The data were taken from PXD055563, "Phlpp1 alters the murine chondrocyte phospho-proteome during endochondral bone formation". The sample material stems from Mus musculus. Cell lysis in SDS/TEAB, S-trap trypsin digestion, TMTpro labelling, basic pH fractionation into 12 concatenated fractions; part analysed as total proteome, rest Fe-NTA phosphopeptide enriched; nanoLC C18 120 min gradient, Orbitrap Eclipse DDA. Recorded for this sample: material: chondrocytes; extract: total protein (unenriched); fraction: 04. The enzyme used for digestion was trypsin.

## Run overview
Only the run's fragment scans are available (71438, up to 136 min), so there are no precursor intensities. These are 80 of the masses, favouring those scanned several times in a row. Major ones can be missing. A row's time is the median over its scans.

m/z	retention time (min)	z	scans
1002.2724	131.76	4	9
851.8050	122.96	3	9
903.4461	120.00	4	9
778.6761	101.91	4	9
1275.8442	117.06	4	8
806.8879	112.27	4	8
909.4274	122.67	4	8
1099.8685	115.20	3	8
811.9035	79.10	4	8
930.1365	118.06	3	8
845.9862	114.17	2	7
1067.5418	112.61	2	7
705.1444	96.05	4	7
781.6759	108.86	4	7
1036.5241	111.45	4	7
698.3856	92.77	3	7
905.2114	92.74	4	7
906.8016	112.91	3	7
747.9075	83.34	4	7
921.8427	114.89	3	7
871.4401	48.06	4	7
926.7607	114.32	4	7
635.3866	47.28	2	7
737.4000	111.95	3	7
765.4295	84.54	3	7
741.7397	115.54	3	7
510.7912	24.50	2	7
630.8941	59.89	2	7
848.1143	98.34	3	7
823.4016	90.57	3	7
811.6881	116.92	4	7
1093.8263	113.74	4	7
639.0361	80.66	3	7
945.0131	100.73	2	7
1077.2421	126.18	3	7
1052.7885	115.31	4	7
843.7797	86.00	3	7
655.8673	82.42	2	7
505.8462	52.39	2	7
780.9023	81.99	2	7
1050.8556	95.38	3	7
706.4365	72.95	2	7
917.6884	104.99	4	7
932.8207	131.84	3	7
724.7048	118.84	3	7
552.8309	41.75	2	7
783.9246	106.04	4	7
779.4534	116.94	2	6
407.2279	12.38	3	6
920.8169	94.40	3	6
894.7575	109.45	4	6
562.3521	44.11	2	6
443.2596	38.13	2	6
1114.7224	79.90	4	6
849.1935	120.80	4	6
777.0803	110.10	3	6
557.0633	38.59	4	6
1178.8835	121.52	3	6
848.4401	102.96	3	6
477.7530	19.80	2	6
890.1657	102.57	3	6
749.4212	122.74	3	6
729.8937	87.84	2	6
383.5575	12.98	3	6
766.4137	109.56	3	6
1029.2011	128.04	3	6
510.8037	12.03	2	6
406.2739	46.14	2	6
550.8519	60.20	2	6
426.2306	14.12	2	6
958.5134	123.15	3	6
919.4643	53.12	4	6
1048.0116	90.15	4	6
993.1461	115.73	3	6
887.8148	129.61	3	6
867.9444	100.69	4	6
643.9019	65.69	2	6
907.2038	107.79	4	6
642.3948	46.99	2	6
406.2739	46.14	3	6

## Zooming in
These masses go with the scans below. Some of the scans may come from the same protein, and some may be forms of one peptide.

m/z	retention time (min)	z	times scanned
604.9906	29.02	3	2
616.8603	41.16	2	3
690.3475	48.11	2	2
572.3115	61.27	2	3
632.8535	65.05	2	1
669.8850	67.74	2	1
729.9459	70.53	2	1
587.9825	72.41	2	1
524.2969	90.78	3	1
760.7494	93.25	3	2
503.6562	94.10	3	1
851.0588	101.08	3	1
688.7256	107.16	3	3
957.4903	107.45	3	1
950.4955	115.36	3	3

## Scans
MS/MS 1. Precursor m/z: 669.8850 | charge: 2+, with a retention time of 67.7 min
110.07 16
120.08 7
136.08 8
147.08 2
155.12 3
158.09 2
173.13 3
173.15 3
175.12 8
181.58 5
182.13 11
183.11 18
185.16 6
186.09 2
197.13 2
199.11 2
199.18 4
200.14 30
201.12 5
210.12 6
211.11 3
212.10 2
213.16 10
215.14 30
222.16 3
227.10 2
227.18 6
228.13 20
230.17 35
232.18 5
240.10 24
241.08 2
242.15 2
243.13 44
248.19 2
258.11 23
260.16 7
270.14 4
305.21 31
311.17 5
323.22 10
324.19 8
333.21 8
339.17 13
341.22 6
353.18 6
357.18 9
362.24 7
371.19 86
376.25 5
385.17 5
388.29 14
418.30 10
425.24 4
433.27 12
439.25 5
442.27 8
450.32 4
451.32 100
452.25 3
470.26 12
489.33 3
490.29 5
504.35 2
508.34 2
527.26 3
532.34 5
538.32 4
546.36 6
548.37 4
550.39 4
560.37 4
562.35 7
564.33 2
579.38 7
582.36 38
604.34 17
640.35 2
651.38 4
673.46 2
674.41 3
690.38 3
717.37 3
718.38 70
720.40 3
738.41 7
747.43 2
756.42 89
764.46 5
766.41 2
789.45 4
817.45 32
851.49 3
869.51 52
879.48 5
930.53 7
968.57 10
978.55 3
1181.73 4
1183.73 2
Fragment assignments: 451.32 is y1, 582.36 is y2, 756.42 is y4, 869.51 is y5, 968.57 is y6, 243.13 is b2, 371.19 is b3, 470.26 is b4, 651.38 is y3-H2O, 738.41 is y4-H2O, 851.49 is y5-H2O, 604.34 is y8-H2O^2, 353.18 is b3-H2O, 452.25 is b4-H2O, 215.14 is a2, 442.27 is a4, 173.13 is int. LS-CO, 183.11 is int. LS-H2O, 185.16 is int. VL-CO, 200.14 is int. QV-CO, 201.12 is int. LS, 213.16 is int. VL, 228.13 is int. QV, 240.10 is int. EQ-H2O, 258.11 is int. EQ, 339.17 is int. EQV-H2O, 341.22 is int. QVL, 357.18 is int. EQV, 305.21 is tag ion
Candidate: LEQVLSSMK[TMTpro]
Conf.: 0.99
Source protein: Isocitrate dehydrogenase [NAD] subunit, mitochondrial (Idh3b, Q91VA7)

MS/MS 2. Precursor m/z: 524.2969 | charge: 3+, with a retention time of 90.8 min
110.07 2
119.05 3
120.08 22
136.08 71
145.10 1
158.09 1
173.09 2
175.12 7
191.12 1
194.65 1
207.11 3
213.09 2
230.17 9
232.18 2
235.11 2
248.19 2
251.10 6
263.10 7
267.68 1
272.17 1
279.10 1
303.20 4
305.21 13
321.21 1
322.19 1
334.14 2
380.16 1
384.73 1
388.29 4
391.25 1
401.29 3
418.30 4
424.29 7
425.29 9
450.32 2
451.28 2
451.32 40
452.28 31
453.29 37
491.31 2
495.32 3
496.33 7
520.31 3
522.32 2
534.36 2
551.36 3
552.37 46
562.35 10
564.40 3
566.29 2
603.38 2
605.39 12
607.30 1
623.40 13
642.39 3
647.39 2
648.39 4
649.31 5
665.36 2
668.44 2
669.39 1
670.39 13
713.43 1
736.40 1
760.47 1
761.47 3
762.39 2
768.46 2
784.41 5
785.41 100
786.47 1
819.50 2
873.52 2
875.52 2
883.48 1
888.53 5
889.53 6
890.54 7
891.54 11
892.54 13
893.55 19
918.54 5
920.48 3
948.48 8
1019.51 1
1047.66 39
Fragment assignments: 451.32 is y1, 552.37 is y2, 623.40 is y3, 786.47 is y4, 452.28 is b1, 670.39 is b3, 785.41 is b4, 948.48 is b5, 1019.51 is b6, 534.36 is y2-H2O, 267.68 is y2-H2O^2, 605.39 is y3-H2O, 303.20 is y3-H2O^2, 768.46 is y4-H2O, 384.73 is y4-H2O^2, 883.48 is y5-H2O, 424.29 is a1, 495.32 is a2, 642.39 is a3, 920.48 is a5, 145.10 is int. AT-CO, 173.09 is int. AT, 207.11 is int. YA-CO, 235.11 is int. YA, 251.10 is int. DY-CO, 263.10 is int. FD, 279.10 is int. DY, 334.14 is int. AFD, 120.08 is Imm-F, 136.08 is Imm-Y, 305.21 is tag ion
Candidate: [TMTpro]-FAFDYATK[TMTpro]
Conf.: 0.99
Source protein: Isocitrate dehydrogenase [NAD] subunit, mitochondrial (Idh3b, Q91VA7)

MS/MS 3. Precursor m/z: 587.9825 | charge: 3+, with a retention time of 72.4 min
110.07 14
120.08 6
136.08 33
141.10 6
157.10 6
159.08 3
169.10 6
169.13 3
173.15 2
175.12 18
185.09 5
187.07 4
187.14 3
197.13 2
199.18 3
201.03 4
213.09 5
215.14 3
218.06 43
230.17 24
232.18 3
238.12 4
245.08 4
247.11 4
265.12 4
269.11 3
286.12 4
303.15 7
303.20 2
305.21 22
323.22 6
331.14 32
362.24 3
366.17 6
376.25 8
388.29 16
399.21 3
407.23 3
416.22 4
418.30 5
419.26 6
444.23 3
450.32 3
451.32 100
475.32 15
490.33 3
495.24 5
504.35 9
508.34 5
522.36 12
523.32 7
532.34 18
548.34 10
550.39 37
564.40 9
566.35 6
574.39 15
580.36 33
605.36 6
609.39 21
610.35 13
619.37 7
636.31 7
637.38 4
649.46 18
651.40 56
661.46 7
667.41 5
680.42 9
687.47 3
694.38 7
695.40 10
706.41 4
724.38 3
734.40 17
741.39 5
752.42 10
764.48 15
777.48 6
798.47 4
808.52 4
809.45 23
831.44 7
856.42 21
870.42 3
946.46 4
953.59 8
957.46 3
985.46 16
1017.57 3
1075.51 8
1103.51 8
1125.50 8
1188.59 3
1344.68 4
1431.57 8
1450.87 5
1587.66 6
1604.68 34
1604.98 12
Fragment assignments: 451.32 is y1, 522.36 is y2, 609.39 is y3, 680.42 is y4, 777.48 is y5, 376.25 is b1, 523.32 is b2, 610.35 is b3, 741.39 is b4, 856.42 is b5, 985.46 is b6, 504.35 is y2-H2O, 957.46 is a6, 120.08 is Imm-F, 305.21 is tag ion
Candidate: [TMTpro]-AFSMDEPASAK[TMTpro]
Conf.: 0.99
Source protein: G-protein coupled receptor family C group 5 member C (Gprc5c, Q8K3J9)

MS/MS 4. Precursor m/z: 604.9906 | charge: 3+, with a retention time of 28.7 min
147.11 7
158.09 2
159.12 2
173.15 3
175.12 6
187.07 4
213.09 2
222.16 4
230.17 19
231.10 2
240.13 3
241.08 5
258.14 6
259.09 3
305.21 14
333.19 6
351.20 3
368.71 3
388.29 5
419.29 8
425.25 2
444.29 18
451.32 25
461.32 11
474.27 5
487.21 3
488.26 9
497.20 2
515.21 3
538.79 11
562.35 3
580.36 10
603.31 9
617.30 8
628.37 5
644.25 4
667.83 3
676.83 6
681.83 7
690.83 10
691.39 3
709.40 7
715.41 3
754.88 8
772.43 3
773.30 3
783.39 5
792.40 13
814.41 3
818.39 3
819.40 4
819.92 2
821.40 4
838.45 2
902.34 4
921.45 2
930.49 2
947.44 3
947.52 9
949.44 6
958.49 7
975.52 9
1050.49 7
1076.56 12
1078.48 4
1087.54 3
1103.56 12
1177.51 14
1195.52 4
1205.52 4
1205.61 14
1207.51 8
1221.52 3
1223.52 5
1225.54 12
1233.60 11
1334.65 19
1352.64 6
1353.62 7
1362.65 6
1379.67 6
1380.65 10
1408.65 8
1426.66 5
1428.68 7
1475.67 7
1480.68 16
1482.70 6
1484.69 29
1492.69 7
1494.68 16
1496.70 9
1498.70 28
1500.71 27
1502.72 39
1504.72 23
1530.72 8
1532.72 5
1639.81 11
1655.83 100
Fragment assignments: 451.32 is y1, 580.36 is y2, 709.40 is y3, 838.45 is y4, 1352.64 is y10, 676.83 is y10^2, 461.32 is b1, 975.52 is b7, 488.26 is b7^2, 1233.60 is b9, 617.30 is b9^2, 1362.65 is b10, 681.83 is b10^2, 562.35 is y2-H2O, 691.39 is y3-H2O, 1334.65 is y10-H2O, 628.37 is b3-NH3, 715.41 is b4-NH3, 772.43 is b5-NH3, 958.49 is b7-NH3, 1087.54 is b8-NH3, 947.52 is a7, 1205.61 is a9, 305.21 is tag ion
Candidate: [TMTpro]-RPSSGGEEEEK[TMTpro]
Conf.: 0.98
Source protein: Cell cycle and apoptosis regulator protein 2 (Ccar2, Q8VDP4)

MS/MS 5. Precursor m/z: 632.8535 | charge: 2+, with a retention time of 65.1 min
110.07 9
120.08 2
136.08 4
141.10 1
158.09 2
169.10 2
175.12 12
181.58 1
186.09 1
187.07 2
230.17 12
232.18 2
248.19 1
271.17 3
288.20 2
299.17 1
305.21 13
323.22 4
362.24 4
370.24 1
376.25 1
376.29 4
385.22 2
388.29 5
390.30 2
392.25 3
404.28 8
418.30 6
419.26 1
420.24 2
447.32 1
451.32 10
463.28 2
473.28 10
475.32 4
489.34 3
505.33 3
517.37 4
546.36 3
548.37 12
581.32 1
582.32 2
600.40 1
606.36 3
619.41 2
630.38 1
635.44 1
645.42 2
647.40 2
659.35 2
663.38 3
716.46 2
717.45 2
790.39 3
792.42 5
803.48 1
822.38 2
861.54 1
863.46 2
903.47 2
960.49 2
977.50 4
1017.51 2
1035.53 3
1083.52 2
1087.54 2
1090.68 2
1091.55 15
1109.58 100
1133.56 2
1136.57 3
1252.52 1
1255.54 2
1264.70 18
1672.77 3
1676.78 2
Fragment assignments: 175.12 is y1, 288.20 is y2, 473.28 is y4, 659.35 is y6, 790.39 is y7, 903.47 is y8, 362.24 is b1, 475.32 is b2, 606.36 is b3, 663.38 is b4, 792.42 is b5, 863.46 is b6, 977.50 is b7, 158.09 is y1-NH3, 271.17 is y2-NH3, 385.22 is y3-NH3, 447.32 is a2, 1264.70 is precursor, 305.21 is tag ion
Candidate: [TMTpro]-GLMGEANIR
Conf.: 0.99
Source protein: General transcription factor IIIC, polypeptide 3 (Gtf3c3, Q3TMP1)

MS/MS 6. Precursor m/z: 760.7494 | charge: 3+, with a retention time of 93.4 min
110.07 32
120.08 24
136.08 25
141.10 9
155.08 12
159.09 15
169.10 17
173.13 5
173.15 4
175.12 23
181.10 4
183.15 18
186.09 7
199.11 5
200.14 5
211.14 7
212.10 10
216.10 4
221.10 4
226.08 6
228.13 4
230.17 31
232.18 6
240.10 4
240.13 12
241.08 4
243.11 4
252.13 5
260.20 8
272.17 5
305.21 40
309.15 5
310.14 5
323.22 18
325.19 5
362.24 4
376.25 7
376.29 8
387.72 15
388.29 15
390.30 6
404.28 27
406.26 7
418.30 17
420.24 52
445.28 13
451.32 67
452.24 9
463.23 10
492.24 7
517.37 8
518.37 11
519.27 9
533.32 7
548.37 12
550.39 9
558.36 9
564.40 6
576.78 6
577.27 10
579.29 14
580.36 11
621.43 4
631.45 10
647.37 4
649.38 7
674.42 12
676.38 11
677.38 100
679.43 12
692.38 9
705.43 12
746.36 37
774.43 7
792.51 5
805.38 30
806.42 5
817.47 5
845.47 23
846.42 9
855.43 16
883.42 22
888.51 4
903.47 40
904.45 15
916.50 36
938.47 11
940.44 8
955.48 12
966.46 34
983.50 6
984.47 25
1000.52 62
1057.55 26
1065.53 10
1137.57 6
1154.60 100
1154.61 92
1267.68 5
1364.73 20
Fragment assignments: 175.12 is y1, 579.29 is y5, 692.38 is y6, 806.42 is y7, 903.47 is y8, 452.24 is y8^2, 1000.52 is y9, 1057.55 is y10, 1154.60 is y11, 1267.68 is y12, 1364.73 is y13, 406.26 is b1, 677.38 is b4, 774.43 is b5, 845.47 is b6, 916.50 is b7, 983.50 is y9-NH3, 1137.57 is y11-NH3, 445.28 is b2-H2O, 649.38 is a4, 817.47 is a6, 888.51 is a7, 240.13 is int. PAA, 252.13 is int. PGP, 309.15 is int. PPN, 325.19 is int. PNI, 463.23 is int. PGPPN, 305.21 is tag ion
Candidate: [TMTpro]-TGDVPAAPLPGPPNITMATR
Conf.: 0.99
Source protein: Serine/threonine-protein phosphatase 4 regulatory subunit 1 (Ppp4r1, Q8K2V1)

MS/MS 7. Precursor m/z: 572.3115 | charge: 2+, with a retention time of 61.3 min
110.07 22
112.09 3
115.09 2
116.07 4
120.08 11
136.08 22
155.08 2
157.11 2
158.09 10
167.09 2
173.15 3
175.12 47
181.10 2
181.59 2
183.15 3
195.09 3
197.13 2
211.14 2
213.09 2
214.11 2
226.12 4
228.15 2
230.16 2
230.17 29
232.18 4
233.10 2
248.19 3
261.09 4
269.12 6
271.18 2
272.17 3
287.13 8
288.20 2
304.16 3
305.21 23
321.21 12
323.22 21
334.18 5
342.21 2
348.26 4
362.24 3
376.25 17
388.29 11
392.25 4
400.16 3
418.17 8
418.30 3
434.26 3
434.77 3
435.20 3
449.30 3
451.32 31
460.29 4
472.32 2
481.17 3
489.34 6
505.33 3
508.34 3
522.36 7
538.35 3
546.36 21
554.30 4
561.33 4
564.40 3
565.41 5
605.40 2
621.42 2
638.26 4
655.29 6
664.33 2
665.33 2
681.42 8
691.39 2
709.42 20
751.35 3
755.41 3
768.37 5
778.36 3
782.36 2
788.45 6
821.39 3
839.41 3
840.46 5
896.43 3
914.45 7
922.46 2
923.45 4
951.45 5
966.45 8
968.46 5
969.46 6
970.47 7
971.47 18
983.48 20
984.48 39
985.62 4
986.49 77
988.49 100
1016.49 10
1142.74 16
Fragment assignments: 175.12 is y1, 304.16 is y2, 435.20 is y3, 655.29 is y5, 768.37 is y6, 376.25 is b1, 489.34 is b2, 546.36 is b3, 709.42 is b4, 840.46 is b5, 157.11 is y1-H2O, 158.09 is y1-NH3, 287.13 is y2-NH3, 418.17 is y3-NH3, 638.26 is y5-NH3, 751.35 is y6-NH3, 348.26 is a1, 681.42 is a4, 334.18 is int. LGY, 481.17 is int. GYME, 112.09 is Imm-R-NH3, 136.08 is Imm-Y, 305.21 is tag ion
Candidate: [TMTpro]-ALGYMER
Conf.: 0.99
Source protein: General transcription factor IIIC, polypeptide 3 (Gtf3c3, Q3TMP1)

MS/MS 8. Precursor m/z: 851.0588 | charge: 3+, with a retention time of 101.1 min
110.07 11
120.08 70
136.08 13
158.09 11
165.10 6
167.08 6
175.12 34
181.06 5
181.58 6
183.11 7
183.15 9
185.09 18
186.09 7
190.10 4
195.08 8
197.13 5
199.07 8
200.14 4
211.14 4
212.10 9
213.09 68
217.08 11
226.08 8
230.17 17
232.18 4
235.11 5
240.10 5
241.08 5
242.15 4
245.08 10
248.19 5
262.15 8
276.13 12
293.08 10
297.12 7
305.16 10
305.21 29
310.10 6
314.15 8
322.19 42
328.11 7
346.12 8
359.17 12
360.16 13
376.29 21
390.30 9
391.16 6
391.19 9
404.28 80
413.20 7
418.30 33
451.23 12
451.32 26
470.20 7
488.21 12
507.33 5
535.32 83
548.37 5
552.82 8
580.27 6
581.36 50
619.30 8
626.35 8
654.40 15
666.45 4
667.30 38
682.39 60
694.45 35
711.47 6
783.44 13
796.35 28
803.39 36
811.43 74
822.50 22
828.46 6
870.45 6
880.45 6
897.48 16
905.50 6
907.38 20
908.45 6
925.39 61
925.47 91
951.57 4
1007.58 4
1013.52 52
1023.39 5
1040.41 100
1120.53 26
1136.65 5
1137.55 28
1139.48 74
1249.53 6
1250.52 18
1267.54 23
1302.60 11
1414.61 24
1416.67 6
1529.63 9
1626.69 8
Fragment assignments: 175.12 is y1, 322.19 is y2, 451.23 is y3, 580.27 is y4, 667.30 is y5, 796.35 is y6, 925.39 is y7, 1040.41 is y8, 1139.48 is y9, 1267.54 is y10, 1414.61 is y11, 1529.63 is y12, 1626.69 is y13, 404.28 is b1, 535.32 is b2, 682.39 is b3, 811.43 is b4, 925.47 is b5, 1137.55 is b7, 158.09 is y1-NH3, 305.16 is y2-NH3, 907.38 is y7-H2O, 1023.39 is y8-NH3, 1249.53 is y10-H2O, 1250.52 is y10-NH3, 908.45 is b5-NH3, 1120.53 is b7-NH3, 376.29 is a1, 507.33 is a2, 654.40 is a3, 783.44 is a4, 897.48 is a5, 185.09 is int. PD-CO, 199.07 is int. ES-H2O, 212.10 is int. NP, 213.09 is int. PD, 217.08 is int. ES, 245.08 is int. DE, 276.13 is int. FQ, 328.11 is int. EES-H2O, 346.12 is int. EES, 360.16 is int. PDF, 391.16 is int. FEN, 488.21 is int. FENP, 120.08 is Imm-F, 305.21 is tag ion
Candidate: [TMTpro]-VMFENPDFQVDEESEEFR
Conf.: 0.99
Source protein: Nucleolar protein 10 (Nol10, Q5RJG1)

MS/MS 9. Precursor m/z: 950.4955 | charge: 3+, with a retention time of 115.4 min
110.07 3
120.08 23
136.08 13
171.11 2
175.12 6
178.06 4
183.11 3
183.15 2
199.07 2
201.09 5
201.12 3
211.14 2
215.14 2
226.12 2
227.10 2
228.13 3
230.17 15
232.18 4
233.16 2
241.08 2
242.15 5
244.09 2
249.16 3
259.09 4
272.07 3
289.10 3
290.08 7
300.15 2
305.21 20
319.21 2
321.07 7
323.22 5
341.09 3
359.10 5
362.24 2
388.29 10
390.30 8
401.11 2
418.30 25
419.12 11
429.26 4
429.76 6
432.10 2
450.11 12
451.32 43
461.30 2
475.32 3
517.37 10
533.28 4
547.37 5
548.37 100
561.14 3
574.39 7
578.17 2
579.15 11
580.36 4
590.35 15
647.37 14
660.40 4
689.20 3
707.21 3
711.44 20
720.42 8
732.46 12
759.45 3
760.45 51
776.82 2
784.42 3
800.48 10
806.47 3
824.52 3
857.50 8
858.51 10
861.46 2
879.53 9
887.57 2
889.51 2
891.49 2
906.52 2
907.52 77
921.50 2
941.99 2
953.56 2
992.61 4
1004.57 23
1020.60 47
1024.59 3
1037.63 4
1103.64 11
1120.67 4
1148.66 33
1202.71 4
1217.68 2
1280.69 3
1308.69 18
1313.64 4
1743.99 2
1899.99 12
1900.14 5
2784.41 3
Fragment assignments: 451.32 is y1, 548.37 is y2, 711.44 is y3, 824.52 is y4, 953.56 is y5, 1024.59 is y6, 418.30 is b1, 475.32 is b2, 590.35 is b3, 647.37 is b4, 760.45 is b5, 907.52 is b6, 1020.60 is b7, 1148.66 is b8, 1308.69 is b9, 889.51 is b6-H2O, 390.30 is a1, 732.46 is a5, 879.53 is a6, 992.61 is a7, 1120.67 is a8, 171.11 is int. GL, 201.09 is int. AE, 241.08 is int. EE-H2O, 242.15 is int. LQ, 259.09 is int. EE, 272.07 is int. C[Carbamidomethyl]E-H2O, 289.10 is int. QC[Carbamidomethyl], 290.08 is int. C[Carbamidomethyl]E, 300.15 is int. EVA, 321.07 is int. C[Carbamidomethyl]C[Carbamidomethyl], 401.11 is int. C[Carbamidomethyl]EE-H2O, 419.12 is int. C[Carbamidomethyl]EE, 432.10 is int. C[Carbamidomethyl]C[Carbamidomethyl]E-H2O, 450.11 is int. C[Carbamidomethyl]C[Carbamidomethyl]E, 578.17 is int. QC[Carbamidomethyl]C[Carbamidomethyl]E, 579.15 is int. C[Carbamidomethyl]C[Carbamidomethyl]EE, 120.08 is Imm-F, 136.08 is Imm-Y, 305.21 is tag ion
Candidate: [TMTpro]-LGDGLFLQC[Carbamidomethyl]C[Carbamidomethyl]EEVAELYPK[TMTpro]
Conf.: 0.99
Source protein: Isocitrate dehydrogenase [NAD] subunit, mitochondrial (Idh3b, Q91VA7)

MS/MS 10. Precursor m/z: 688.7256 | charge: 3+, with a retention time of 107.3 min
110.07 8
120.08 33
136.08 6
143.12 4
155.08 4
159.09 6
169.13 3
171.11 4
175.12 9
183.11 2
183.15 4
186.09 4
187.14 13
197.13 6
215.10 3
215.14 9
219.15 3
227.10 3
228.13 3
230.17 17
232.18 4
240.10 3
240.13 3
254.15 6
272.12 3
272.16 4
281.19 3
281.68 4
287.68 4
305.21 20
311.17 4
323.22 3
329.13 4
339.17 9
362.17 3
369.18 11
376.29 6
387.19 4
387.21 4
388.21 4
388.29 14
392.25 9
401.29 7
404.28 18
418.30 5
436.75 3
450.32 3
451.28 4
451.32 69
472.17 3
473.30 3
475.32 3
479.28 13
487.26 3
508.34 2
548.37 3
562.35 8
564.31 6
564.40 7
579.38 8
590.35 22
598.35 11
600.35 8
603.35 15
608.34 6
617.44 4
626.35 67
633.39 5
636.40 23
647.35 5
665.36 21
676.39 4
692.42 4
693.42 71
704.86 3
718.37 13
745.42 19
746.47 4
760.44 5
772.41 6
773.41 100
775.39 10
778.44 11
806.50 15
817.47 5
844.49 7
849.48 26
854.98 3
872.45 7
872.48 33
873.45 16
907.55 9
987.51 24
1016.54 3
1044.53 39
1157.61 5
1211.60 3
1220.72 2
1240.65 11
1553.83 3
Fragment assignments: 451.32 is y1, 579.38 is y2, 636.40 is y3, 693.42 is y4, 806.50 is y5, 907.55 is y6, 392.25 is b1, 479.28 is b2, 626.35 is b3, 773.41 is b4, 872.48 is b5, 987.51 is b6, 1044.53 is b7, 1157.61 is b8, 562.35 is y2-NH3, 281.68 is y2-NH3^2, 676.39 is y4-NH3, 608.34 is b3-H2O, 1240.65 is b9-H2O, 451.28 is a2, 598.35 is a3, 745.42 is a4, 844.49 is a5, 1016.54 is a7, 143.12 is int. GL-CO, 171.11 is int. GL, 186.09 is int. GQ, 187.14 is int. LT-CO, 197.13 is int. LT-H2O, 215.10 is int. VN[Deamidated], 215.14 is int. LT, 228.13 is int. LGG, 254.15 is int. GLT-H2O, 272.12 is int. VN[Deamidated]G, 272.16 is int. GLT, 362.17 is int. FVN[Deamidated], 387.19 is int. N[Deamidated]GLT, 120.08 is Imm-F, 305.21 is tag ion
Candidate: [TMTpro]-SSFFVN[Deamidated]GLTLGGQK[TMTpro]
Conf.: 0.99
Source protein: Profilin-1 (Pfn1, P62962)

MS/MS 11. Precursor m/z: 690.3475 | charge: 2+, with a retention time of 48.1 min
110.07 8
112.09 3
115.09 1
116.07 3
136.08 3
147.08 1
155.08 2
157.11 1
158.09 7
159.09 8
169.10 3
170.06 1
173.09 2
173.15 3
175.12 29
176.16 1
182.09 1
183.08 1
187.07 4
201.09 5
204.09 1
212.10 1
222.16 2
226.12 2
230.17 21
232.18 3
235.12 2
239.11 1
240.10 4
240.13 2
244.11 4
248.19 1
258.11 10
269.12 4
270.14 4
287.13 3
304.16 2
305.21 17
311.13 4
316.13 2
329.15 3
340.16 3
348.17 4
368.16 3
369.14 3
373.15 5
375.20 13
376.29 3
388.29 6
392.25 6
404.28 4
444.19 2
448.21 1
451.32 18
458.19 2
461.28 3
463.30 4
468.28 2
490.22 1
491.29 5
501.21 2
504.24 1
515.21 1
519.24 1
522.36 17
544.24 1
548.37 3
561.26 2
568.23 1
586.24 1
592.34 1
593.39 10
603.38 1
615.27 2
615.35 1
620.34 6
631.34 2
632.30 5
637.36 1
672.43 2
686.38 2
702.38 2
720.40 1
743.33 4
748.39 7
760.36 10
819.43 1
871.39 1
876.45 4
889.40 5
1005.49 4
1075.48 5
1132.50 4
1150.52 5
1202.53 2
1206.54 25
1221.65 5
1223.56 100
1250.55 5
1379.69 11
Fragment assignments: 175.12 is y1, 304.16 is y2, 375.20 is y3, 504.24 is y4, 561.26 is y5, 632.30 is y6, 760.36 is y7, 889.40 is y8, 491.29 is b1, 620.34 is b2, 748.39 is b3, 819.43 is b4, 876.45 is b5, 1005.49 is b6, 157.11 is y1-H2O, 158.09 is y1-NH3, 287.13 is y2-NH3, 544.24 is y5-NH3, 615.27 is y6-NH3, 743.33 is y7-NH3, 871.39 is y8-H2O, 463.30 is a1, 592.34 is a2, 720.40 is a3, 1379.69 is precursor, 240.10 is int. AGE-H2O, 258.11 is int. AGE, 311.13 is int. EQA-H2O, 329.15 is int. EQA, 112.09 is Imm-R-NH3, 159.09 is Imm-W, 305.21 is tag ion
Candidate: [TMTpro]-WEQAGEAER
Conf.: 0.99
Source protein: H-2 class I histocompatibility antigen, K-B alpha chain (H2-K1, P01901)

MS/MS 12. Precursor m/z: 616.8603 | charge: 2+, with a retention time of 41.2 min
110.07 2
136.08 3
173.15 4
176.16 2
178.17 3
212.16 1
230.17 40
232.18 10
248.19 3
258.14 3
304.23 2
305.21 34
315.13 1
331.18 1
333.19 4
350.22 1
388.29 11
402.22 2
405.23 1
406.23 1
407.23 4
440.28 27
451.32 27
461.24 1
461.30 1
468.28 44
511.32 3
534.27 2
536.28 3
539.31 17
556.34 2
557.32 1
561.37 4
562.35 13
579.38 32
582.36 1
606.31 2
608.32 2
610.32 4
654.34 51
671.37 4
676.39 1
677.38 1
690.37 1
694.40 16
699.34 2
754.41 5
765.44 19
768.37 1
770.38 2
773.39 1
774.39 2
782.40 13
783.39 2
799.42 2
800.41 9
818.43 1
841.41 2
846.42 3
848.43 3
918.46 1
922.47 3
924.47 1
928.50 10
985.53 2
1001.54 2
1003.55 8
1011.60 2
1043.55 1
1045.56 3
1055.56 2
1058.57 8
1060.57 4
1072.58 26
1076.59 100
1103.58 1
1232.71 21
Fragment assignments: nothing assigned
Candidate: unidentified

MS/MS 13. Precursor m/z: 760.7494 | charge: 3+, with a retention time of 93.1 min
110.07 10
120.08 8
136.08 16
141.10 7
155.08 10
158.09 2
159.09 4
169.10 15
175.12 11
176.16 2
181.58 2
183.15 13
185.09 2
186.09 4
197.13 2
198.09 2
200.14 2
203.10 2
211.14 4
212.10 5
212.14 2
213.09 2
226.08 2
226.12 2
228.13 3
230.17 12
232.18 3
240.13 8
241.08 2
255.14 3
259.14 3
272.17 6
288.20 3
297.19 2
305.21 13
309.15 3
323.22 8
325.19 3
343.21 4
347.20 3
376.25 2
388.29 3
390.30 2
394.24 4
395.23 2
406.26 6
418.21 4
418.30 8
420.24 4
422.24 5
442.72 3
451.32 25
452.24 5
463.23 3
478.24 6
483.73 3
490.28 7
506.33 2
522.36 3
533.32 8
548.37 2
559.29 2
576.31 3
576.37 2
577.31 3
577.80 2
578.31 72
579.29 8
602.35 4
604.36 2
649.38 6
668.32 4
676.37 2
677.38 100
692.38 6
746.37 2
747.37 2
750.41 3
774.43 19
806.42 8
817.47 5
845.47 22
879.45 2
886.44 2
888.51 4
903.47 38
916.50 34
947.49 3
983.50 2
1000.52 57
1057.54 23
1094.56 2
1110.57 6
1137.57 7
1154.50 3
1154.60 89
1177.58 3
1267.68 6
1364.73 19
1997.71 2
Same precursor as scan 6 and at about the same time. The peaks in common include that scan's y7, y8, y8^2, y9, y10, y11, y12 and y13.
Fragment assignments: 175.12 is y1, 347.20 is y3, 478.24 is y4, 579.29 is y5, 692.38 is y6, 806.42 is y7, 903.47 is y8, 452.24 is y8^2, 1000.52 is y9, 1057.54 is y10, 1154.60 is y11, 577.80 is y11^2, 1267.68 is y12, 1364.73 is y13, 406.26 is b1, 578.31 is b3, 677.38 is b4, 774.43 is b5, 845.47 is b6, 916.50 is b7, 158.09 is y1-NH3, 259.14 is y2-NH3, 886.44 is y8-NH3, 983.50 is y9-NH3, 1137.57 is y11-NH3, 649.38 is a4, 817.47 is a6, 888.51 is a7, 141.10 is int. PA-CO, 155.08 is int. PG, 169.10 is int. PA, 183.15 is int. PL-CO, 197.13 is int. VP, 200.14 is int. NI-CO, 211.14 is int. PL, 212.10 is int. PN, 228.13 is int. NI, 240.13 is int. PAA, 309.15 is int. PPN, 325.19 is int. PNI, 422.24 is int. PPNI, 463.23 is int. PGPPN, 576.31 is int. PGPPNI, 305.21 is tag ion
Candidate: [TMTpro]-TGDVPAAPLPGPPNITMATR
Conf.: 0.99
Source protein: Serine/threonine-protein phosphatase 4 regulatory subunit 1 (Ppp4r1, Q8K2V1)

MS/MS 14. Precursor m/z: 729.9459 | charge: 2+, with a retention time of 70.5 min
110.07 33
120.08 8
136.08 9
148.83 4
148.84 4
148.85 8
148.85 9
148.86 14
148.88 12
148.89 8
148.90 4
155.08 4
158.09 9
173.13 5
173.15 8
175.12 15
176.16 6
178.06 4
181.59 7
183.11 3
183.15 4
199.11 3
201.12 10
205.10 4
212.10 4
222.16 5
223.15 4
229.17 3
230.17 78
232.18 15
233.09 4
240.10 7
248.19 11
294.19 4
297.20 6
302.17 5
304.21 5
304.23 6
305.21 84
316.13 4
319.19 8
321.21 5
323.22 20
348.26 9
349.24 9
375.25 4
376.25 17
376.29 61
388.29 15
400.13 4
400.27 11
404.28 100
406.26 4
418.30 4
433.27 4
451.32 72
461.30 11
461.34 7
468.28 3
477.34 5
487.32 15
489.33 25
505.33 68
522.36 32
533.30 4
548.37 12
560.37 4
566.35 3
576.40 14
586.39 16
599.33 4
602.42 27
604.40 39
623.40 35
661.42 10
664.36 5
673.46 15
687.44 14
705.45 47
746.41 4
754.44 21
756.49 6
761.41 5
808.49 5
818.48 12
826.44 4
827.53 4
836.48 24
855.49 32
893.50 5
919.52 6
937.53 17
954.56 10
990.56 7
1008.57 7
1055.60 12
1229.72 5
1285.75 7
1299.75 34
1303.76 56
Fragment assignments: 451.32 is y1, 522.36 is y2, 623.40 is y3, 754.44 is y4, 855.49 is y5, 954.56 is y6, 1055.60 is y7, 404.28 is b1, 505.33 is b2, 604.40 is b3, 705.45 is b4, 836.48 is b5, 937.53 is b6, 1008.57 is b7, 487.32 is b2-H2O, 586.39 is b3-H2O, 687.44 is b4-H2O, 818.48 is b5-H2O, 919.52 is b6-H2O, 990.56 is b7-H2O, 376.29 is a1, 477.34 is a2, 576.40 is a3, 808.49 is a5, 173.13 is int. TV-CO, 183.11 is int. TV-H2O, 201.12 is int. TV, 205.10 is int. TM-CO, 233.09 is int. TM, 302.17 is int. TVT, 305.21 is tag ion
Candidate: [TMTpro]-VTVTMTAK[TMTpro]
Conf.: 0.99
Source protein: Profilin-1 (Pfn1, P62962)

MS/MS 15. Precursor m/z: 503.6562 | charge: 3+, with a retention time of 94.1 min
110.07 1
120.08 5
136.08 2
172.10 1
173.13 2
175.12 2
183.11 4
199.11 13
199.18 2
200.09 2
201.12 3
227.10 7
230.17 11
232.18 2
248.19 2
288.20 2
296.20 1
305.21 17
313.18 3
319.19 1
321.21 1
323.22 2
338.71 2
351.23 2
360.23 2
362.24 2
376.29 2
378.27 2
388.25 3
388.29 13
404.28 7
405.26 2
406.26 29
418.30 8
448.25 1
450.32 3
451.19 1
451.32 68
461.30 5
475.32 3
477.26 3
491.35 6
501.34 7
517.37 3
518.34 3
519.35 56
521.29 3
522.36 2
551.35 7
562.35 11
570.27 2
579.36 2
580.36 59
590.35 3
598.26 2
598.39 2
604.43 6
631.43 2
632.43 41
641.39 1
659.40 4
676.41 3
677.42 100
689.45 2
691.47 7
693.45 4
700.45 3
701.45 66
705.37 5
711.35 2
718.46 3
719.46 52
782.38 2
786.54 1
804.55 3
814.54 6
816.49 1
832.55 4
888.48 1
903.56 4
Fragment assignments: 451.32 is y1, 580.36 is y2, 677.42 is y3, 406.26 is b1, 519.35 is b2, 632.43 is b3, 719.46 is b4, 832.55 is b5, 562.35 is y2-H2O, 659.40 is y3-H2O, 501.34 is b2-H2O, 701.45 is b4-H2O, 814.54 is b5-H2O, 378.27 is a1, 491.35 is a2, 604.43 is a3, 691.47 is a4, 804.55 is a5, 173.13 is int. LS-CO, 183.11 is int. LS-H2O, 199.11 is int. PE-CO, 201.12 is int. LS, 227.10 is int. PE, 305.21 is tag ion
Candidate: [TMTpro]-TLLSLPEK[TMTpro]
Conf.: 0.99
Source protein: Cell cycle and apoptosis regulator protein 2 (Ccar2, Q8VDP4)

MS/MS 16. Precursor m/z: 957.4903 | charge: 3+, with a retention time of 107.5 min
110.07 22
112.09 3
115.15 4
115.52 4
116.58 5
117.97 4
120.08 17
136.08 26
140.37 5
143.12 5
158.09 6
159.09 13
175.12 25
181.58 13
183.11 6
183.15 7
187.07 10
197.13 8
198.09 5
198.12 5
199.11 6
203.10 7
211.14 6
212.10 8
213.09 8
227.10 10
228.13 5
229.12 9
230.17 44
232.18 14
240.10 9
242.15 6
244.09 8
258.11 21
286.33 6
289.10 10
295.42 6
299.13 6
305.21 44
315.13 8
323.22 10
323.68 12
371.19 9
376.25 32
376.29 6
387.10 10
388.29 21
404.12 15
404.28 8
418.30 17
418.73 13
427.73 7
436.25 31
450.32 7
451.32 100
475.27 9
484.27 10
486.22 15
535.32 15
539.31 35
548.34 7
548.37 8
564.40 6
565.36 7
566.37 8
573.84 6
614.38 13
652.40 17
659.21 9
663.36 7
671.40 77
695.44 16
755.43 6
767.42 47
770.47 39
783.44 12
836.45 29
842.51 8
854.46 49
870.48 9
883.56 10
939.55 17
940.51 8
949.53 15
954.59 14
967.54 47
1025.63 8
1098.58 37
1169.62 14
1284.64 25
Fragment assignments: 451.32 is y1, 614.38 is y2, 671.40 is y3, 770.47 is y4, 883.56 is y5, 954.59 is y6, 1025.63 is y7, 376.25 is b1, 539.31 is b2, 652.40 is b3, 767.42 is b4, 854.46 is b5, 967.54 is b6, 1098.58 is b7, 1169.62 is b8, 1284.64 is b9, 836.45 is b5-H2O, 949.53 is b6-H2O, 939.55 is a6, 187.07 is int. AD, 229.12 is int. ID, 244.09 is int. QD, 258.11 is int. DAA, 289.10 is int. C[Carbamidomethyl]Q, 315.13 is int. QDA, 371.19 is int. DAAI, 404.12 is int. C[Carbamidomethyl]QD, 136.08 is Imm-Y, 305.21 is tag ion
Candidate: [TMTpro]-AYIDSLMADGTC[Carbamidomethyl]QDAAIVGYK[TMTpro]
Conf.: 0.99
Source protein: Profilin-1 (Pfn1, P62962)

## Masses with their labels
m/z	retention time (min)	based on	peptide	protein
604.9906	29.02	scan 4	[TMTpro]-RPSSGGEEEEK[TMTpro]	Ccar2
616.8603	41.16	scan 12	unlabelled	-
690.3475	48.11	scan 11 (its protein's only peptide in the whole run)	[TMTpro]-WEQAGEAER	H2-K1 (rests on one peptide)
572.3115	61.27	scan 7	[TMTpro]-ALGYMER	Gtf3c3
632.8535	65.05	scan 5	[TMTpro]-GLMGEANIR	Gtf3c3
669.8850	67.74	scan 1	LEQVLSSMK[TMTpro]	Idh3b
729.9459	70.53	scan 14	[TMTpro]-VTVTMTAK[TMTpro]	Pfn1
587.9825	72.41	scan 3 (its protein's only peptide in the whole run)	[TMTpro]-AFSMDEPASAK[TMTpro]	Gprc5c (rests on one peptide)
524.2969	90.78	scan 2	[TMTpro]-FAFDYATK[TMTpro]	Idh3b
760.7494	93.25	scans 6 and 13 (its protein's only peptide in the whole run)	[TMTpro]-TGDVPAAPLPGPPNITMATR	Ppp4r1 (rests on one peptide)
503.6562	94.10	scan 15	[TMTpro]-TLLSLPEK[TMTpro]	Ccar2
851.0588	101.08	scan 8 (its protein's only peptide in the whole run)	[TMTpro]-VMFENPDFQVDEESEEFR	Nol10 (rests on one peptide)
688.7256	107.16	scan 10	[TMTpro]-SSFFVN[Deamidated]GLTLGGQK[TMTpro]	Pfn1
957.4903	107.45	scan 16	[TMTpro]-AYIDSLMADGTC[Carbamidomethyl]QDAAIVGYK[TMTpro]	Pfn1
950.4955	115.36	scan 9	[TMTpro]-LGDGLFLQC[Carbamidomethyl]C[Carbamidomethyl]EEVAELYPK[TMTpro]	Idh3b

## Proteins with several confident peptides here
- Scans 1, 2 and 9: 3 peptides of Isocitrate dehydrogenase [NAD] subunit, mitochondrial (Idh3b, Q91VA7). These scans cover residues 96-104, 199-206 and 223-241 of its 384 residues.
- Scans 4 and 15: 2 peptides of Cell cycle and apoptosis regulator protein 2 (Ccar2, Q8VDP4). These scans cover residues 558-565 and 623-633 of its 922 residues.
- Scans 5 and 7: 2 peptides of General transcription factor IIIC, polypeptide 3 (Gtf3c3, Q3TMP1). These scans cover residues 147-155 and 464-470 of its 882 residues.
- Scans 10, 14 and 16: 3 peptides of Profilin-1 (Pfn1, P62962). These scans cover residues 6-26, 57-70 and 101-108 of its 140 residues.